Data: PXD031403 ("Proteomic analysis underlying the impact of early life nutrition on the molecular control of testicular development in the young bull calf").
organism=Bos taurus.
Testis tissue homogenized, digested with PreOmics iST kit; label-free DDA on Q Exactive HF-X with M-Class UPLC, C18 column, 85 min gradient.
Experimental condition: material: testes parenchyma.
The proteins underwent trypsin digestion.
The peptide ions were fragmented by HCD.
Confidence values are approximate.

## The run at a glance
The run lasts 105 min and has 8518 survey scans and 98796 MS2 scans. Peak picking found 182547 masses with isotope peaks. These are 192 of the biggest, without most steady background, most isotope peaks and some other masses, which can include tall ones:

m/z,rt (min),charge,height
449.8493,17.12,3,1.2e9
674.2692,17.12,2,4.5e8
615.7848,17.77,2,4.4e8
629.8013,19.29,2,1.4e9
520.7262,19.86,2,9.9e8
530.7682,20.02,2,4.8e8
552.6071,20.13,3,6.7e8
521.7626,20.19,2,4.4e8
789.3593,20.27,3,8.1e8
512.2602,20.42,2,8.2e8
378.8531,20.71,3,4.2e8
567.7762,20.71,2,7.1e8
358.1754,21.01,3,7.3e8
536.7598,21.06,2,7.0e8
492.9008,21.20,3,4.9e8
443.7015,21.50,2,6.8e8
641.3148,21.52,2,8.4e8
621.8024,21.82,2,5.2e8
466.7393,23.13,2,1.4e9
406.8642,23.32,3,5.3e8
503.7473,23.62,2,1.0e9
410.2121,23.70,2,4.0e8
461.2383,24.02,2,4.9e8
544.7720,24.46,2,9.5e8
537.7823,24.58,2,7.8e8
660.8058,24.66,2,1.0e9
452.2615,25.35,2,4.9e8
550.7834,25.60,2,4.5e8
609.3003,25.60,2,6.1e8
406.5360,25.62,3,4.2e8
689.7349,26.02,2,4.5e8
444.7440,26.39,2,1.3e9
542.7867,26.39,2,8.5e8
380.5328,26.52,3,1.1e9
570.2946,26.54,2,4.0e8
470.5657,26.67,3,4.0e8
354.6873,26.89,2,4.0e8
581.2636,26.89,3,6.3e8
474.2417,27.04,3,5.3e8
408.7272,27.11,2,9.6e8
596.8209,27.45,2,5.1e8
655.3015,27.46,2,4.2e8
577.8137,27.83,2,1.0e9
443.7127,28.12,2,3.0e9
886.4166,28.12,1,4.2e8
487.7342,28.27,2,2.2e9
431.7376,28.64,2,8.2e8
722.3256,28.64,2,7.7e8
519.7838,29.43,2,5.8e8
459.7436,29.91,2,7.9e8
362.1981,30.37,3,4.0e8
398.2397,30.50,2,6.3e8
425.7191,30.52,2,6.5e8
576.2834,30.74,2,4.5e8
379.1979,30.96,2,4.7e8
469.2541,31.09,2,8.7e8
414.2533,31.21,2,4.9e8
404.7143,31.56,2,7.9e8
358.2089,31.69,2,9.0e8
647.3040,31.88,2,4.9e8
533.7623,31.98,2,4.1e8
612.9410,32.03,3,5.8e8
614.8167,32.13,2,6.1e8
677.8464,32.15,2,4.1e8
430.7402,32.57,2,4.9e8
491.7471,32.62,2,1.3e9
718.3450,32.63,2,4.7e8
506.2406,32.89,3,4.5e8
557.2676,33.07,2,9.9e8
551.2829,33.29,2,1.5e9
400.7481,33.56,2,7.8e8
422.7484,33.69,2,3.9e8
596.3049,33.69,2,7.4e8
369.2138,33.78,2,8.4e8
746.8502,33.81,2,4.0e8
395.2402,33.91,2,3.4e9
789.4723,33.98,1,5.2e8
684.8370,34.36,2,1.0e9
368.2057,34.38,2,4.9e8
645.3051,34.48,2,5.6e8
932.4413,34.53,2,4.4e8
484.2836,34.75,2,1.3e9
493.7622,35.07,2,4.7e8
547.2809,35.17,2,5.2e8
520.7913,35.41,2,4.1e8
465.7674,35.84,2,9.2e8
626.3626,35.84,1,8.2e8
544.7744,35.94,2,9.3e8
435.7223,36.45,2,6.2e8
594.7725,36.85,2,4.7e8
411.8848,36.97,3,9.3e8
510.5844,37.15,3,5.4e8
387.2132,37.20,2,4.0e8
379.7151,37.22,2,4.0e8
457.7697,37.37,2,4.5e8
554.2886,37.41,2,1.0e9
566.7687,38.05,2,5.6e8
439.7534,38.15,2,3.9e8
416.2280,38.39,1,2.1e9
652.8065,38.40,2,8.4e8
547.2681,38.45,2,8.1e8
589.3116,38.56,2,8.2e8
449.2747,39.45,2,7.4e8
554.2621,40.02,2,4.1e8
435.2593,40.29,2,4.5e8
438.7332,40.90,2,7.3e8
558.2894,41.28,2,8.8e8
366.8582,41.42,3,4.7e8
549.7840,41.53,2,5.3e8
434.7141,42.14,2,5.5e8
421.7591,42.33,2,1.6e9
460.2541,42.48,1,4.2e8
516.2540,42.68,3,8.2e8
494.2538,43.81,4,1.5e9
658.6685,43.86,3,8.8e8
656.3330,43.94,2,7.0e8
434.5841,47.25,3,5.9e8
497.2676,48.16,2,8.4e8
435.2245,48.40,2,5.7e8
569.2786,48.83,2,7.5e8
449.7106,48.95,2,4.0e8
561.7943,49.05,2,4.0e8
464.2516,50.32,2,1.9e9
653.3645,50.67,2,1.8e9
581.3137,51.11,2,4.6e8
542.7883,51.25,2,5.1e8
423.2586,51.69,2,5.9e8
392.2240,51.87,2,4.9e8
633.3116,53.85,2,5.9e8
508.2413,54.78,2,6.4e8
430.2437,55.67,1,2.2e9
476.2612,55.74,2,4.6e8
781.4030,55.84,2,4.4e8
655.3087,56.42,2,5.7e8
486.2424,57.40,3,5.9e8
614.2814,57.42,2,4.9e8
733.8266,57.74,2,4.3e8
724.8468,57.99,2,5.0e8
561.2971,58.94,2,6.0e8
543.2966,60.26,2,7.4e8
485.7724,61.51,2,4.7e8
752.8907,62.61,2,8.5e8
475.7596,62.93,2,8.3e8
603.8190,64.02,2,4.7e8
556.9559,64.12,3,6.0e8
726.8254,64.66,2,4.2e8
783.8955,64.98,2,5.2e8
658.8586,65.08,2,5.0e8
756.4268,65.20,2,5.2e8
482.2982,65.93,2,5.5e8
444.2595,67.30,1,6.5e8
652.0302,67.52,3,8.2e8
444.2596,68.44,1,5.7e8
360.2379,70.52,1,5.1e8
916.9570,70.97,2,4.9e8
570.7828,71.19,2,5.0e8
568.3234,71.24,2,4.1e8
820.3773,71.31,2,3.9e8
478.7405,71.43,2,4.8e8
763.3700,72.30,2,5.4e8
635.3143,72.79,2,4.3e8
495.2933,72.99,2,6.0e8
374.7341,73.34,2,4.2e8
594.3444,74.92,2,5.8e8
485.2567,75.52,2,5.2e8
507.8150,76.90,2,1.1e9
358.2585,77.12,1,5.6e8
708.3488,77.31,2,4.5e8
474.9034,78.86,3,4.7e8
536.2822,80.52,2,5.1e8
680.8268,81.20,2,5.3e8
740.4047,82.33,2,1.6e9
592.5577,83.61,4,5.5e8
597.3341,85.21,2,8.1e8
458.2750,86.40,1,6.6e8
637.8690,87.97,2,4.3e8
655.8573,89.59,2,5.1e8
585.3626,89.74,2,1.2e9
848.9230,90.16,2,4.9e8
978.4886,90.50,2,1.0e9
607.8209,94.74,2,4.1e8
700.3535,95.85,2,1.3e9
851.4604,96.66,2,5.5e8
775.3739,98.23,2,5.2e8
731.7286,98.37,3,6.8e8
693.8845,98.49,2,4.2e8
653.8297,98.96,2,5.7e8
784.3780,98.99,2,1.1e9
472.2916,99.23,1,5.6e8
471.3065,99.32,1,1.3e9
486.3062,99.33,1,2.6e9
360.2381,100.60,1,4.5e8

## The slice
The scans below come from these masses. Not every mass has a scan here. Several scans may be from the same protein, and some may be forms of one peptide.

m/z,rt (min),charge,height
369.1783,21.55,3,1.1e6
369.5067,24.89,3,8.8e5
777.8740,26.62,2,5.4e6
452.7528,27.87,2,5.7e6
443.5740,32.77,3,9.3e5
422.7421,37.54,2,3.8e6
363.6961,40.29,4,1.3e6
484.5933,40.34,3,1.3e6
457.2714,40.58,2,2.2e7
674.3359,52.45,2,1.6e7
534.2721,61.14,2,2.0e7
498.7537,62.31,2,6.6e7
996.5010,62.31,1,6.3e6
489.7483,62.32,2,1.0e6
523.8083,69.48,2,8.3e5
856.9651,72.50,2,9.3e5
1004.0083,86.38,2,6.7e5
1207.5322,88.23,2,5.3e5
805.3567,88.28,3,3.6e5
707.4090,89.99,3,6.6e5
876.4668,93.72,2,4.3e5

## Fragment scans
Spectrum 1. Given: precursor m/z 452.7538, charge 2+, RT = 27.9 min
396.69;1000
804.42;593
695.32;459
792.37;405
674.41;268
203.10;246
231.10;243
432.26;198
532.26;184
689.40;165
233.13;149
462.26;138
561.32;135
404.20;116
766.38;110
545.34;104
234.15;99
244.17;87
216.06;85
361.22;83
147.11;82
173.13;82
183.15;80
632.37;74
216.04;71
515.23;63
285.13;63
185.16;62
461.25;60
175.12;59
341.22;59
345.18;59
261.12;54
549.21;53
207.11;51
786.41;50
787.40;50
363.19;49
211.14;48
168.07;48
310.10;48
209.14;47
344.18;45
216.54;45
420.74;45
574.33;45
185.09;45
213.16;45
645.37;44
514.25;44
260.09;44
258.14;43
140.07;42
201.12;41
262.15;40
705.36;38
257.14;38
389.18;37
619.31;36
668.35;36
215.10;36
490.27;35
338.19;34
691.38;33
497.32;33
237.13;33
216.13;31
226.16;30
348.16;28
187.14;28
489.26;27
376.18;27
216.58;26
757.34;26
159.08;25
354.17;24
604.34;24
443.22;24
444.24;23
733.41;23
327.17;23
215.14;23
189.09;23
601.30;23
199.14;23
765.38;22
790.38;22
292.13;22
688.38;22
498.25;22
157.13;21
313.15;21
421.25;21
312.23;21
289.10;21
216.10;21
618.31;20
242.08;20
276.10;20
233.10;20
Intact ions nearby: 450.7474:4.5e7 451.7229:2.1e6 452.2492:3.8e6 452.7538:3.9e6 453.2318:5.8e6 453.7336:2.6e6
Sequences that fit:
* TEIVVESK, probability 0.99
Identified fragments: 147.11: y1+, 203.10: a2+, 216.13: y2-H2O+, 231.10: b2+, 234.15: y2+, 344.18: b3+, 345.18: y3-H2O+, 363.19: y3+, 444.24: parent-NH3++, 462.26: y4+, 561.32: y5+, 674.41: y6+

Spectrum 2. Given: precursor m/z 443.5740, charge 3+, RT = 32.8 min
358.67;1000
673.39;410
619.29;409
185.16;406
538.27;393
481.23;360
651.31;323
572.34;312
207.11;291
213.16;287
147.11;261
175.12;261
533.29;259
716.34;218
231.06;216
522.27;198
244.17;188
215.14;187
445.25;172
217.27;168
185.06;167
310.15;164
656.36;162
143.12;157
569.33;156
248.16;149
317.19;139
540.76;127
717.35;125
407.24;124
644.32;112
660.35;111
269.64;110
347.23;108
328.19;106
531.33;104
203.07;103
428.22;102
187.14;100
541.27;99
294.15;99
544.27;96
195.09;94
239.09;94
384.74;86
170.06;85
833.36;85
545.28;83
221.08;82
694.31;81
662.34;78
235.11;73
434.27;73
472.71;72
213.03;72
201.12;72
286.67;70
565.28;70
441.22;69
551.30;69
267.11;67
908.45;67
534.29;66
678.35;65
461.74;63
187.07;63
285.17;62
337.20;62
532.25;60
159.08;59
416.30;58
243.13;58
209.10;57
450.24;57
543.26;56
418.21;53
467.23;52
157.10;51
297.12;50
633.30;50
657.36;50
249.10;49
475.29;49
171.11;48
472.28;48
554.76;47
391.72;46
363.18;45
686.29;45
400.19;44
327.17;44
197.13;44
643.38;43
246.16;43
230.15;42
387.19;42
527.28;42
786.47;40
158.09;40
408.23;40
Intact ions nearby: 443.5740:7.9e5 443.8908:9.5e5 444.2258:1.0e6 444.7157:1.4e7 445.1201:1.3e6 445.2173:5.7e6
Sequences that fit:
* GHVLPSSIPHER, probability 0.90
Identified fragments: 158.09: y1-NH3+, 175.12: y1+, 195.09: b2+, 269.64: y4++, 294.15: b3+, 407.24: b4+, 441.22: y3+, 461.74: y8++, 538.27: y4+, 660.35: b7-H2O+, 678.35: b7+
Likely also present: SQAHTLEDFQR (3+, m/z 444.55): 450.24: y3+, 565.28: y4+, 694.31: y5+, 908.45: y7+

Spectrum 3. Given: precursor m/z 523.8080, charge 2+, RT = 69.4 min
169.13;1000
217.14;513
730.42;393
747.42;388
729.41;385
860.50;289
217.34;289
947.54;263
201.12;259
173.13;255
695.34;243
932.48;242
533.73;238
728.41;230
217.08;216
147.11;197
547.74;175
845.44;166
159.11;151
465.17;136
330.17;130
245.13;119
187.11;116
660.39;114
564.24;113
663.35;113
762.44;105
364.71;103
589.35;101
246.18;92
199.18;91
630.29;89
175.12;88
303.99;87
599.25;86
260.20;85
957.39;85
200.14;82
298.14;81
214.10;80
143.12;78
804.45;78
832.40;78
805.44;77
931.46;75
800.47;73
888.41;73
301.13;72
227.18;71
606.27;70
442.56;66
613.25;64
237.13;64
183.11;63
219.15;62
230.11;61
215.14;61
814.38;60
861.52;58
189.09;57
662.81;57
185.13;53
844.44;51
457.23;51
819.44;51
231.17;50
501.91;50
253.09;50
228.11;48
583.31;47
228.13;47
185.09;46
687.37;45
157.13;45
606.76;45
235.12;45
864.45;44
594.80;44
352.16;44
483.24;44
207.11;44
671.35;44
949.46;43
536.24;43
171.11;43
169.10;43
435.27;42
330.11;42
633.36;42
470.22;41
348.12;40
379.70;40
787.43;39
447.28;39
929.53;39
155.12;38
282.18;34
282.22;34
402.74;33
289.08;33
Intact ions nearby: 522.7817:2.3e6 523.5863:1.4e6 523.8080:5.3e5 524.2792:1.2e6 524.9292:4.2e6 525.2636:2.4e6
Sequences that fit:
* VSLSAESLLK, probability 0.99
Identified fragments: 147.11: y1+, 159.11: a2+, 169.10: b2-H2O+, 187.11: b2+, 260.20: y2+, 282.18: b3-H2O+, 330.17: int ESL, 660.39: y6+, 729.41: y7-H2O+, 747.42: y7+, 787.43: b8+, 860.50: y8+, 929.53: y9-H2O+, 947.54: y9+

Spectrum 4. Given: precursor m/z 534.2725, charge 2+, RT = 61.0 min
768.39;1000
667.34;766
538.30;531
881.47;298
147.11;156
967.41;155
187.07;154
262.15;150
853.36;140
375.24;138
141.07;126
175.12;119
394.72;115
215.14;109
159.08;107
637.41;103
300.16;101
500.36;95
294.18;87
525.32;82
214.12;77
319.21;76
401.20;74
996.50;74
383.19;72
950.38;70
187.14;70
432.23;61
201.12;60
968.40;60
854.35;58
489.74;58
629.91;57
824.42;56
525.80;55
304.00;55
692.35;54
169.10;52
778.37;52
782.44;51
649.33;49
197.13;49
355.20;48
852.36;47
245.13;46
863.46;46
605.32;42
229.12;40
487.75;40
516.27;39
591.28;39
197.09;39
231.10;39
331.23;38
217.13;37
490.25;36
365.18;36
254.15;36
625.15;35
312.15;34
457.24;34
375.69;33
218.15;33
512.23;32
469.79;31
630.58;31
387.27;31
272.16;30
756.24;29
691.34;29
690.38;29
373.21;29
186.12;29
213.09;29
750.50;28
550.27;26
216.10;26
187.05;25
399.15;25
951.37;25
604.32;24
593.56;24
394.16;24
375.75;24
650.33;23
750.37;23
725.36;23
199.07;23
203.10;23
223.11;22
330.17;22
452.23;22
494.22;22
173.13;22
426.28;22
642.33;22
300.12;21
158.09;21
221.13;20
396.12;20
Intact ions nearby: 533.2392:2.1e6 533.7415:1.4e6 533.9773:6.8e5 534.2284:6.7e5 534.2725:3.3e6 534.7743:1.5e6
Sequences that fit:
* ADLTEYLSR, probability 0.99
Identified fragments: 158.09: y1-NH3+, 159.08: a2+, 173.13: int LS-CO, 175.12: y1+, 187.07: b2+, 187.14: int LT-CO, 197.13: int LT-H2O, 201.12: int LS, 203.10: int TE-CO, 213.09: int TE-H2O, 215.14: int LT, 229.12: int DL, 231.10: int TE, 245.13: y2-NH3+, 262.15: y2+, 272.16: a3+, 300.16: b3+, 312.15: int DLT-H2O, 330.17: int DLT, 373.21: a4+, 375.24: y3+, 375.69: y6-H2O++, 383.19: b4-H2O+, 394.16: int TEY, 401.20: b4+, 432.23: y7-H2O++, 512.23: b5-H2O+, 538.30: y4+, 649.33: y5-H2O+, 667.34: y5+, 750.37: y6-H2O+, 768.39: y6+, 863.46: y7-H2O+, 881.47: y7+, 996.50: y8+

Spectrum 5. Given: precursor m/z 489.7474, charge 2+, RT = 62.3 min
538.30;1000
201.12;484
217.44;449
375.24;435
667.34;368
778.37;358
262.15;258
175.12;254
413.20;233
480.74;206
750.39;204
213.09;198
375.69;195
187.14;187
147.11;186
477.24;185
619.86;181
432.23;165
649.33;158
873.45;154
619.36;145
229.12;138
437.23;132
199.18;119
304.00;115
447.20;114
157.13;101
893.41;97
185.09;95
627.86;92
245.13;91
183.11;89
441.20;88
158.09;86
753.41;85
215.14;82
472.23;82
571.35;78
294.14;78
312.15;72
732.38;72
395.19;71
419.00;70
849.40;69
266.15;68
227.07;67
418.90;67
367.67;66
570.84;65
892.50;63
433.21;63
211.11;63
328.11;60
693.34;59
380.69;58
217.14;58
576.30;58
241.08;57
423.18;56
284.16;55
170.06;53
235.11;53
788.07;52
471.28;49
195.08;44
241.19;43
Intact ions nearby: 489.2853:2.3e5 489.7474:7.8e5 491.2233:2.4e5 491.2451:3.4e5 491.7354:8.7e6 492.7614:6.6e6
Relative to scan 4, the neutral mass is about 89.05 Da lighter. Recurring here: that scan's y1+, y2+, y3+, y4+ and y5+. Shifted by that mass: scan 4's b4+ to 312.15 (b3+ here).
Sequences that fit:
* DLT[Dehydrated]EYLSR, probability 0.90
Identified fragments: 158.09: y1-NH3+, 175.12: y1+, 185.09: int T[Dehydrated]E-CO, 195.08: int T[Dehydrated]E-H2O, 201.12: a2+, 211.11: b2-H2O+, 213.09: int T[Dehydrated]E, 229.12: b2+, 245.13: y2-NH3+, 262.15: y2+, 284.16: a3+, 294.14: b3-H2O+, 312.15: b3+, 375.24: y3+, 375.69: y6++, 413.20: a4+, 423.18: b4-H2O+, 432.23: y7++, 441.20: b4+, 480.74: parent-H2O++, 538.30: y4+, 649.33: y5-H2O+, 667.34: y5+

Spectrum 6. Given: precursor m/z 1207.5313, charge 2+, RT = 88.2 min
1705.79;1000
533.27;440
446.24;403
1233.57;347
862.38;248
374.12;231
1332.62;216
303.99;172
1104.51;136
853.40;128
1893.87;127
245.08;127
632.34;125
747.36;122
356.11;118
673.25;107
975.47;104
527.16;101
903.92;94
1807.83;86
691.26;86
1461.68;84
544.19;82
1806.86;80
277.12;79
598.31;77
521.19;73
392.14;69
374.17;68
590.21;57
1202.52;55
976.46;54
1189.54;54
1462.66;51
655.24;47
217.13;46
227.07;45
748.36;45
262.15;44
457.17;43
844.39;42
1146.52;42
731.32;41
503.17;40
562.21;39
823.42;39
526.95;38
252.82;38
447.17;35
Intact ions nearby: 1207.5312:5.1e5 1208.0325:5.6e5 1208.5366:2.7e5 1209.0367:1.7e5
Sequences that fit:
* EDEFSTPFEVEEIDDVSPSSR, probability 0.99
Identified fragments: 227.07: b2-H2O+, 245.08: b2+, 262.15: y2+, 277.12: int EF, 356.11: b3-H2O+, 374.12: b3+, 374.17: int PFE, 392.14: int DEF, 446.24: y4+, 503.17: b4-H2O+, 521.19: b4+, 533.27: y5+, 590.21: b5-H2O+, 632.34: y6+, 691.26: b6-H2O+, 731.32: int PFEVEE, 747.36: y7+, 844.39: y8-H2O+, 853.40: y15++, 862.38: y8+, 903.92: y16++, 975.47: y9+, 1104.51: y10+, 1233.57: y11+, 1332.62: y12+, 1461.68: y13+, 1705.79: y15+, 1806.86: y16+, 1893.87: y17+

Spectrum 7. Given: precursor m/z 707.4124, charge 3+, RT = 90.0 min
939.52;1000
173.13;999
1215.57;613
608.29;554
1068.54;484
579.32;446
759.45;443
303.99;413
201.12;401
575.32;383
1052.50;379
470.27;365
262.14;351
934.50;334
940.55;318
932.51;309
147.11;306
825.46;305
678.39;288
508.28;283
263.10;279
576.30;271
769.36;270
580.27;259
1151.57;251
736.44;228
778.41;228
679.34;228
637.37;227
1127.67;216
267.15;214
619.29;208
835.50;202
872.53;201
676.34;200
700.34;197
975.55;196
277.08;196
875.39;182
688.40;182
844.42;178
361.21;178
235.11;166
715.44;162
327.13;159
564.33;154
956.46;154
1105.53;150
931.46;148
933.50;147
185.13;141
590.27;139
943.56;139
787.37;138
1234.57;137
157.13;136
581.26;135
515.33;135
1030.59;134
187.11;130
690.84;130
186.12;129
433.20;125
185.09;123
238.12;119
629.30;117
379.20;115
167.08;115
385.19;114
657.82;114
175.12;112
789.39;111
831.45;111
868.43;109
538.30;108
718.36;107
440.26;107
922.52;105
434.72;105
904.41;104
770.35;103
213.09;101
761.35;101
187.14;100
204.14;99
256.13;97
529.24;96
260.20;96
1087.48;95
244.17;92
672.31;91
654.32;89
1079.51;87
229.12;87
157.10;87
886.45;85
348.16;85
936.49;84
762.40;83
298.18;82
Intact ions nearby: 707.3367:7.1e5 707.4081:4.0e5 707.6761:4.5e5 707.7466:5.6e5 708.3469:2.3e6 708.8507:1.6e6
Sequences that fit:
* TVTHVVVVSAPSALALPVTMK, probability 0.99
Identified fragments: 147.11: y1+, 173.13: a2+, 201.12: b2+, 238.12: int SAP-H2O, 256.13: int SAP, 298.18: int PVT, 379.20: y3+, 538.30: b5+, 564.33: y11++, 575.32: y5+, 637.37: b6+, 688.40: y6+, 736.44: b7+, 759.45: y7+, 835.50: b8+, 872.53: y8+, 922.52: b9+, 943.56: y9+, 975.55: b10-H2O+, 1030.59: y10+
Likely also present: HTFSGVASVESSSGEAFHVGK (3+, m/z 707.34): 204.14: y2+, 440.26: y4+, 629.30: b6+, 700.34: b7+, 787.37: b8+, 886.45: b9+, 931.46: y9+, 1105.53: y11+, 1234.57: y12+

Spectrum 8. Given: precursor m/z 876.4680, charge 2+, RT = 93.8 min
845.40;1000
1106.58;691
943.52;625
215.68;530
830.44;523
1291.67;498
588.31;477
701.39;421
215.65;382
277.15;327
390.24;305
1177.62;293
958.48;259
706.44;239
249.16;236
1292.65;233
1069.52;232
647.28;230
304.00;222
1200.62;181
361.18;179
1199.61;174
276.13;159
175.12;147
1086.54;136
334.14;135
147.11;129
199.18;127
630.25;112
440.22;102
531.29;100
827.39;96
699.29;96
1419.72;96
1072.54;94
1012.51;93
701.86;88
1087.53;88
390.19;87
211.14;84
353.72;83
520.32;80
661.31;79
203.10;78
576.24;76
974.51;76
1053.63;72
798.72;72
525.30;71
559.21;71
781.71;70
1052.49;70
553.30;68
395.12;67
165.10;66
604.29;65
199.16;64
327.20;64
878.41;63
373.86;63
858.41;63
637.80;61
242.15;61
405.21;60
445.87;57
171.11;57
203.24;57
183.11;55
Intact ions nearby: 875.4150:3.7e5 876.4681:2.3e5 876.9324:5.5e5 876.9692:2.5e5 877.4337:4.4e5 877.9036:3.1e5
Sequences that fit:
* LYLYLQLPSGPSTGDK, probability 0.99
Identified fragments: 147.11: y1+, 249.16: a2+, 277.15: b2+, 390.24: b3+, 405.21: int YLQ, 440.22: int YLY, 525.30: a4+, 553.30: b4+, 604.29: y6+, 661.31: y7+, 827.39: y9-H2O+, 845.40: y9+, 958.48: y10+, 1069.52: y11-NH3+, 1086.54: y11+, 1199.61: y12+, 1200.62: y12+ iso1
Likely also present: DAFQNAYLELGGLGER (2+, m/z 876.93): 334.14: b3+, 361.18: y3+, 576.24: b5+, 588.31: y6+, 647.28: b6+, 701.39: y7+, 830.44: y8+, 943.52: y9+, 1106.58: y10+, 1177.62: y11+, 1419.72: y13+

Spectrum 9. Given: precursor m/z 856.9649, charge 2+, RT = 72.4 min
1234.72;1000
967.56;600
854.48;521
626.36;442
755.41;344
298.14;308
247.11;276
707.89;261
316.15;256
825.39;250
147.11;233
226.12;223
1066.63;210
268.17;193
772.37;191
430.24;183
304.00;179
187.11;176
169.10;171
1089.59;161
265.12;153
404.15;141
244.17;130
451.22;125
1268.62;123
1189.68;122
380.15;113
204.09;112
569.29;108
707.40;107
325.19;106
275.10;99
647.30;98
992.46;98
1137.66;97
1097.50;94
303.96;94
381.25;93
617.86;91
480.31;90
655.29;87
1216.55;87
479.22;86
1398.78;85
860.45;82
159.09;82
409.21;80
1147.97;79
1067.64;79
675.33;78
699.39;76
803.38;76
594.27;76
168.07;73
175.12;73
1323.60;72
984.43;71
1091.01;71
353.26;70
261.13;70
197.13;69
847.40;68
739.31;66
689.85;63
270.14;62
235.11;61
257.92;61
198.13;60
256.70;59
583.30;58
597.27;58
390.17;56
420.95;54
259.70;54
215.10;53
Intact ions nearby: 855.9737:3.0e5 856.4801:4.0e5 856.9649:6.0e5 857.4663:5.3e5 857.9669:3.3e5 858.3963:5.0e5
Sequences that fit:
* VSEYPAVIVEPVPSAR, probability 0.99
Identified fragments: 169.10: b2-H2O+, 175.12: y1+, 187.11: b2+, 197.13: int PV, 268.17: int PAV, 298.14: b3-H2O+, 316.15: b3+, 380.15: int SEY, 381.25: int PAVI, 430.24: y4+, 451.22: a4+, 479.22: b4+, 617.86: y12++, 626.36: y6+, 647.30: b6+, 699.39: y13++, 755.41: y7+, 854.48: y8+, 967.56: y9+, 1066.63: y10+, 1137.66: y11+, 1234.72: y12+

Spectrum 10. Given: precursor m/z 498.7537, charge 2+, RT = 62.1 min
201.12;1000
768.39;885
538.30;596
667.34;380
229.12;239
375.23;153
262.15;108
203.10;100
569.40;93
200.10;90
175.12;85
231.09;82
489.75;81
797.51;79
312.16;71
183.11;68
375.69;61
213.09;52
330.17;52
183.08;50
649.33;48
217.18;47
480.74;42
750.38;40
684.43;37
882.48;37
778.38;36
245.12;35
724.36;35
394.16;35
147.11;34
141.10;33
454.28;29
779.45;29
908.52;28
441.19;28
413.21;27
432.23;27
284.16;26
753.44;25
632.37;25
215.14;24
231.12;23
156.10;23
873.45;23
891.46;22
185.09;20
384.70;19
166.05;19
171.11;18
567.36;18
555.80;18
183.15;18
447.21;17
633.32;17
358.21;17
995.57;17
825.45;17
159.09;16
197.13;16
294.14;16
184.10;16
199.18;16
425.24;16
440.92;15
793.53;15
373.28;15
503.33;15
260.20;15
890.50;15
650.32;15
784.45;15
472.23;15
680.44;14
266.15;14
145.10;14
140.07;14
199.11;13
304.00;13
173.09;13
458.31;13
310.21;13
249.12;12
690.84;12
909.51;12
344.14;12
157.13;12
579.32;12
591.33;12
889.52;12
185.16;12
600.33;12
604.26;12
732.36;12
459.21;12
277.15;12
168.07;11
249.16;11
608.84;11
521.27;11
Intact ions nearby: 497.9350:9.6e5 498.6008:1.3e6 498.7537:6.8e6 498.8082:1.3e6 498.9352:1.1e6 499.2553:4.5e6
Compared with scan 5, the neutral mass is about 18.01 Da heavier. The peaks in common include scan 5's b2+, y1+, y2+, y3+, y4+ and y5+. Shifted by that mass, divided by the ion's charge: that scan's b3+ to 330.17, b4+ to 459.21, y6++ to 384.70.
Sequences that fit:
* DLTEYLSR, probability 0.99
Identified fragments: 175.12: y1+, 197.13: int LT-H2O, 201.12: a2+, 215.14: int LT, 229.12: b2+, 245.12: y2-NH3+, 249.16: int YL-CO, 262.15: y2+, 277.15: int YL, 312.16: b3-H2O+, 330.17: b3+, 358.21: y3-NH3+, 375.23: y3+, 375.69: y6-H2O++, 384.70: y6++, 394.16: int TEY, 432.23: y7-H2O++, 441.19: b4-H2O+, 459.21: b4+, 489.75: parent-H2O++, 521.27: y4-NH3+, 538.30: y4+, 604.26: b5-H2O+, 649.33: y5-H2O+, 667.34: y5+, 750.38: y6-H2O+, 768.39: y6+

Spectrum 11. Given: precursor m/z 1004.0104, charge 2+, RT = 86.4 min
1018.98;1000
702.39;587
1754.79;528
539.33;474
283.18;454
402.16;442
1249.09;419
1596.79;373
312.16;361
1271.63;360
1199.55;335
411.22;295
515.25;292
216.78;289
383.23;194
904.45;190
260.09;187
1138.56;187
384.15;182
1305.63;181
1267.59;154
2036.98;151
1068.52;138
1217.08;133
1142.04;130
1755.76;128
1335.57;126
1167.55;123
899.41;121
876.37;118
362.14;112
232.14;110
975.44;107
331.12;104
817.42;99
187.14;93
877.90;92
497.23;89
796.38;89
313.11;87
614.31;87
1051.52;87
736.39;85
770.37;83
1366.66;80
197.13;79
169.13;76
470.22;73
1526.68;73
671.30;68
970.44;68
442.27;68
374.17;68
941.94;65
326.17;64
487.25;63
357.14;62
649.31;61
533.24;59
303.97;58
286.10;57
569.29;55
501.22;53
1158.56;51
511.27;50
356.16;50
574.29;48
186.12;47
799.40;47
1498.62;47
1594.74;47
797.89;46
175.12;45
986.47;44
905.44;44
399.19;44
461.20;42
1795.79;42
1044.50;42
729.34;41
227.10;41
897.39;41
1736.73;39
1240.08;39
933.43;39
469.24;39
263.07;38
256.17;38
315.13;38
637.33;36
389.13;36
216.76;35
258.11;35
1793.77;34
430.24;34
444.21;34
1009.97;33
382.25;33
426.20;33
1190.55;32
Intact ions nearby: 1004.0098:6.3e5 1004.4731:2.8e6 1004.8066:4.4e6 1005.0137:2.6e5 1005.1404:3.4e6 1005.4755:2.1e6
Sequences that fit: not identified

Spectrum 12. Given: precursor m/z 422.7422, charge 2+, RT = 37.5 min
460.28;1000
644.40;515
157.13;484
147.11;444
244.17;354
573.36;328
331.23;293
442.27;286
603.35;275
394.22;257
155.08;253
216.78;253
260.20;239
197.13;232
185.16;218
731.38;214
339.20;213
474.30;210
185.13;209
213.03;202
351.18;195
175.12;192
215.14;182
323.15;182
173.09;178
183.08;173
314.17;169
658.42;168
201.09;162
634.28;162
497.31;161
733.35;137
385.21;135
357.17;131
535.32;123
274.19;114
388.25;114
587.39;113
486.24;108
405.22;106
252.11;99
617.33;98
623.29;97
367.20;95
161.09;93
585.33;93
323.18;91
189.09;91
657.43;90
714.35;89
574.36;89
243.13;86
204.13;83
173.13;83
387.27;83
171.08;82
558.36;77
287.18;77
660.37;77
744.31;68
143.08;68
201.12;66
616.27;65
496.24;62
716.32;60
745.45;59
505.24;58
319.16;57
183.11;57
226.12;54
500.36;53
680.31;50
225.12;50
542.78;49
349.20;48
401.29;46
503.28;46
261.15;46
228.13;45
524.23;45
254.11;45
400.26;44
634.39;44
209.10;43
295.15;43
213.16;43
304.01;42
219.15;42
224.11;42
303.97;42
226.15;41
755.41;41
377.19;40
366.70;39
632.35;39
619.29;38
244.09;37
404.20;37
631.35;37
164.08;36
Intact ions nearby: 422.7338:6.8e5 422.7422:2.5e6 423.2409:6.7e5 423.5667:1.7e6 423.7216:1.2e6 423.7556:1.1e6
Sequences that fit:
* EAAIEALK, probability 0.99
Identified fragments: 147.11: y1+, 173.09: a2+, 183.08: b2-H2O+, 201.09: b2+, 254.11: b3-H2O+, 260.20: y2+, 287.18: y5++, 314.17: int AIE, 331.23: y3+, 367.20: b4-H2O+, 385.21: b4+, 442.27: y4-H2O+, 460.28: y4+, 496.24: b5-H2O+, 573.36: y5+, 644.40: y6+

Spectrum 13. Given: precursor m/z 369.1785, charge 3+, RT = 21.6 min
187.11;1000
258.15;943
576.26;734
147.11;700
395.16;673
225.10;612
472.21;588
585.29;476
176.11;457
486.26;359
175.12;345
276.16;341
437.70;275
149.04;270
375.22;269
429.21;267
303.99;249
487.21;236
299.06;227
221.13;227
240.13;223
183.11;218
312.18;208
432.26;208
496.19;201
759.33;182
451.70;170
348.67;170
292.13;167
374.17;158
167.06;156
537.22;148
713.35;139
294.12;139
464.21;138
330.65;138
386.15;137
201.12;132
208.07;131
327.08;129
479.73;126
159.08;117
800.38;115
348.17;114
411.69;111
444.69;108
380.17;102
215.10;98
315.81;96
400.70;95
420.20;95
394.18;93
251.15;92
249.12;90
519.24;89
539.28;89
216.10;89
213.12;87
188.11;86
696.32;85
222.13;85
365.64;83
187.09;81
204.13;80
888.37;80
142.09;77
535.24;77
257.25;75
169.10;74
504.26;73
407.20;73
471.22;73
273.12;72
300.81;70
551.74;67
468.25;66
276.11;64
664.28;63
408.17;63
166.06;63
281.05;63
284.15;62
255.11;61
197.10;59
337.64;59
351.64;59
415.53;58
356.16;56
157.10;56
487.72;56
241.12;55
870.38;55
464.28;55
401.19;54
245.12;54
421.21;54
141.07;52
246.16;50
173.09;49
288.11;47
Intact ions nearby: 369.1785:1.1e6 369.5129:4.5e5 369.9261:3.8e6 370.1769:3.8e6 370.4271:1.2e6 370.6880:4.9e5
Sequences that fit:
* FTGSQIC[Carbamidomethyl]HR, probability 0.99
Identified fragments: 175.12: y1+, 221.13: a2+, 249.12: b2+, 312.18: y2+, 348.67: y5-NH3++, 400.70: y6++, 420.20: y7-H2O++, 429.21: y7++, 471.22: y8-NH3++, 472.21: y3+, 479.73: y8++, 585.29: y4+, 696.32: y5-NH3+, 713.35: y5+, 800.38: y6+

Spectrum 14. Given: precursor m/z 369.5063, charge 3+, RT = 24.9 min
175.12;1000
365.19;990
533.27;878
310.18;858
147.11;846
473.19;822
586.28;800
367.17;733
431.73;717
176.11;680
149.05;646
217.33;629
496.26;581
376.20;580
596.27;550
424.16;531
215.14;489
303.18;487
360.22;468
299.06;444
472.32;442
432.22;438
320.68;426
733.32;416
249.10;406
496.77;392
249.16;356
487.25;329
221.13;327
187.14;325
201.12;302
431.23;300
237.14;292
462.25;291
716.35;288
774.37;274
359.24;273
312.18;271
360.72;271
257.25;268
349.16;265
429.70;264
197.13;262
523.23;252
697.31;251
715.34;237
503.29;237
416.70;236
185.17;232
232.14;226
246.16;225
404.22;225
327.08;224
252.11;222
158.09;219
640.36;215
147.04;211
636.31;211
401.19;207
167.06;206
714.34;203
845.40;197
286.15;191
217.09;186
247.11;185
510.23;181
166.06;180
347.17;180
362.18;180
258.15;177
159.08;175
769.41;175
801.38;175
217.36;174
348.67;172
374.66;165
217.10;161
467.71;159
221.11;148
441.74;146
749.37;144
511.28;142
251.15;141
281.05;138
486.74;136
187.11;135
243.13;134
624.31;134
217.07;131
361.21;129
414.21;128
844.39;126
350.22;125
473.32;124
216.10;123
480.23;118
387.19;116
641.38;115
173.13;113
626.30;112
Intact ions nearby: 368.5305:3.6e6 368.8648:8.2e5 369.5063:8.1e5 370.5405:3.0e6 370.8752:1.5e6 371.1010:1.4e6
Sequences that fit: unidentified

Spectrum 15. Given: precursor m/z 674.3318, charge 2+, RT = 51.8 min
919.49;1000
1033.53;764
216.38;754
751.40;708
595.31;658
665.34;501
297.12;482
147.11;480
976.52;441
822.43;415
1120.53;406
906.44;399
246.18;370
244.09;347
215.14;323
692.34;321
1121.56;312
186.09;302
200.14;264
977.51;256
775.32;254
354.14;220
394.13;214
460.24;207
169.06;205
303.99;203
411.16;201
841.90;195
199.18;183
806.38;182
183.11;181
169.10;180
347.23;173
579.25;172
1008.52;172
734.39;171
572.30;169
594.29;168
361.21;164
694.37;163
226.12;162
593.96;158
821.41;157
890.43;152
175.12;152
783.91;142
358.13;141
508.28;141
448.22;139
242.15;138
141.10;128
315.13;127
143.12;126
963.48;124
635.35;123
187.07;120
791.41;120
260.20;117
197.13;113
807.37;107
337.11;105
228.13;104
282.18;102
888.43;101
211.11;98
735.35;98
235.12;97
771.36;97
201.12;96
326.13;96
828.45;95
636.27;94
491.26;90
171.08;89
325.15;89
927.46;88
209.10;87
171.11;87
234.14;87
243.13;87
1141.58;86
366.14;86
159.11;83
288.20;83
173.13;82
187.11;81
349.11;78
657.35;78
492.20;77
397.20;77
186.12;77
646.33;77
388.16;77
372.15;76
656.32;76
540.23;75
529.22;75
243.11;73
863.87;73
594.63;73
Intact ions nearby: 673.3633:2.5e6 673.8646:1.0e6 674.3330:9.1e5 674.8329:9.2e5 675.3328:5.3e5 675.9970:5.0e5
Sequences that fit:
* EGQGGPAGVSFDVK, probability 0.99
Identified fragments: 147.11: y1+, 169.06: b2-H2O+, 187.07: b2+, 226.12: int GPA, 243.11: int GQG, 246.18: y2+, 297.12: b3-H2O+, 315.13: b3+, 354.14: b4-H2O+, 361.21: y3+, 372.15: b4+, 411.16: b5-H2O+, 460.24: y9++, 508.28: y4+, 572.30: y12-H2O++, 579.25: b7-H2O+, 595.31: y5+, 636.27: b8-H2O+, 694.37: y6+, 735.35: b9-H2O+, 751.40: y7+, 822.43: y8+, 919.49: y9+, 976.52: y10+, 1033.53: y11+
Likely also present: QVDVDVSEELSK (2+, m/z 674.34): 228.13: b2+, 234.14: y2+, 347.23: y3+, 692.34: y6+, 906.44: y8+, 1120.53: y10+

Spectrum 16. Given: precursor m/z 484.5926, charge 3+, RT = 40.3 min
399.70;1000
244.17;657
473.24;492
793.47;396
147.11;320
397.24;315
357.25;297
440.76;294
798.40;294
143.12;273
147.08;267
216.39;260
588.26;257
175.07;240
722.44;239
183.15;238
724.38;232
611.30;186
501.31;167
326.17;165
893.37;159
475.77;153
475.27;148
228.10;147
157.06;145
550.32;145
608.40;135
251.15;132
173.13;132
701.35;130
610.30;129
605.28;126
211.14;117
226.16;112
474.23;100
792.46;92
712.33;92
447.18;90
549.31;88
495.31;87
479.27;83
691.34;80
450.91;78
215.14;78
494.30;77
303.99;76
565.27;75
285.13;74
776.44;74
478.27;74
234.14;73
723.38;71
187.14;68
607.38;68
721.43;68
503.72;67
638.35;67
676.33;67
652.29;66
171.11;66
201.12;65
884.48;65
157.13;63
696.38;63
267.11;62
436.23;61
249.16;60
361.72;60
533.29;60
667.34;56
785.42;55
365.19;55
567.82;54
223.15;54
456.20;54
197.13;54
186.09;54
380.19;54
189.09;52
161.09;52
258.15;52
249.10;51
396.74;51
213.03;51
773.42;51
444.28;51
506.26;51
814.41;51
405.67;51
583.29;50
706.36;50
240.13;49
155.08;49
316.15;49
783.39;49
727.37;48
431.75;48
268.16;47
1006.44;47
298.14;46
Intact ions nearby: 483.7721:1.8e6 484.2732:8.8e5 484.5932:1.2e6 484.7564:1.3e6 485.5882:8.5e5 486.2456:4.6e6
Sequences that fit:
* TSEHIVFHGPISK, probability 0.90
Identified fragments: 147.11: y1+, 161.09: a2+, 189.09: b2+, 228.10: b4++, 234.14: y2+, 251.15: y5++, 444.28: y4+, 450.91: y12+++, 501.31: y5+, 567.82: y10++, 638.35: y6+, 667.34: b6+, 785.42: y7+, 814.41: b7+, 884.48: y8+

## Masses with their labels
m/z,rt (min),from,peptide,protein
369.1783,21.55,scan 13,FTGSQIC[Carbamidomethyl]HR,UQCRC1
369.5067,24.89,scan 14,unknown,-
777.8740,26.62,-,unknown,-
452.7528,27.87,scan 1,TEIVVESK,SYNM
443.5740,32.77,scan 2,GHVLPSSIPHER,RFX5
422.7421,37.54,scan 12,EAAIEALK,NQO1
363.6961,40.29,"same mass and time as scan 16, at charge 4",TSEHIVFHGPISK,SYNM
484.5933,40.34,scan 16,TSEHIVFHGPISK,SYNM
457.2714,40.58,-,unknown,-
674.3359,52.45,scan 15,EGQGGPAGVSFDVK,SYNM
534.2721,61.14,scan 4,ADLTEYLSR,UQCRC1
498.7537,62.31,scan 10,DLTEYLSR,UQCRC1
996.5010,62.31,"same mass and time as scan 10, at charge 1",DLTEYLSR,UQCRC1
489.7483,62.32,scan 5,DLT[Dehydrated]EYLSR,UQCRC1
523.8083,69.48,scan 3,VSLSAESLLK,ELF2
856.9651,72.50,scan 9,VSEYPAVIVEPVPSAR,ELF2
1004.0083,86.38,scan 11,unknown,-
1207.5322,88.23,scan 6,EDEFSTPFEVEEIDDVSPSSR,SYNM
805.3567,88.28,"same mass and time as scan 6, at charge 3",EDEFSTPFEVEEIDDVSPSSR,SYNM
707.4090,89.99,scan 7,TVTHVVVVSAPSALALPVTMK,ELF2
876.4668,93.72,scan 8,LYLYLQLPSGPSTGDK,RFX5

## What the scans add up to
- Scans 1, 6, 15 and 16: 4 peptides of Synemin (SYNM, E1BIS6). These scans cover residues 751-758, 828-848, 1042-1055 and 1462-1474 of its 1624 residues.
- Scans 2 and 8: 2 peptides of Regulatory factor X5 (RFX5, E1BGG6). These scans cover residues 119-134 and 653-664 of its 672 residues.
- Scans 3, 7 and 9: 3 peptides of E74 like ETS transcription factor 2 (ELF2, A0ABI0NTZ4). These scans cover residues 29-44, 323-332 and 565-585 of its 594 residues.
- Scans 4, 5, 10 and 13: 3 peptides of Cytochrome b-c1 complex subunit 1, mitochondrial (UQCRC1, P31800). These scans cover residues 214-222 and 270-278 of its 480 residues.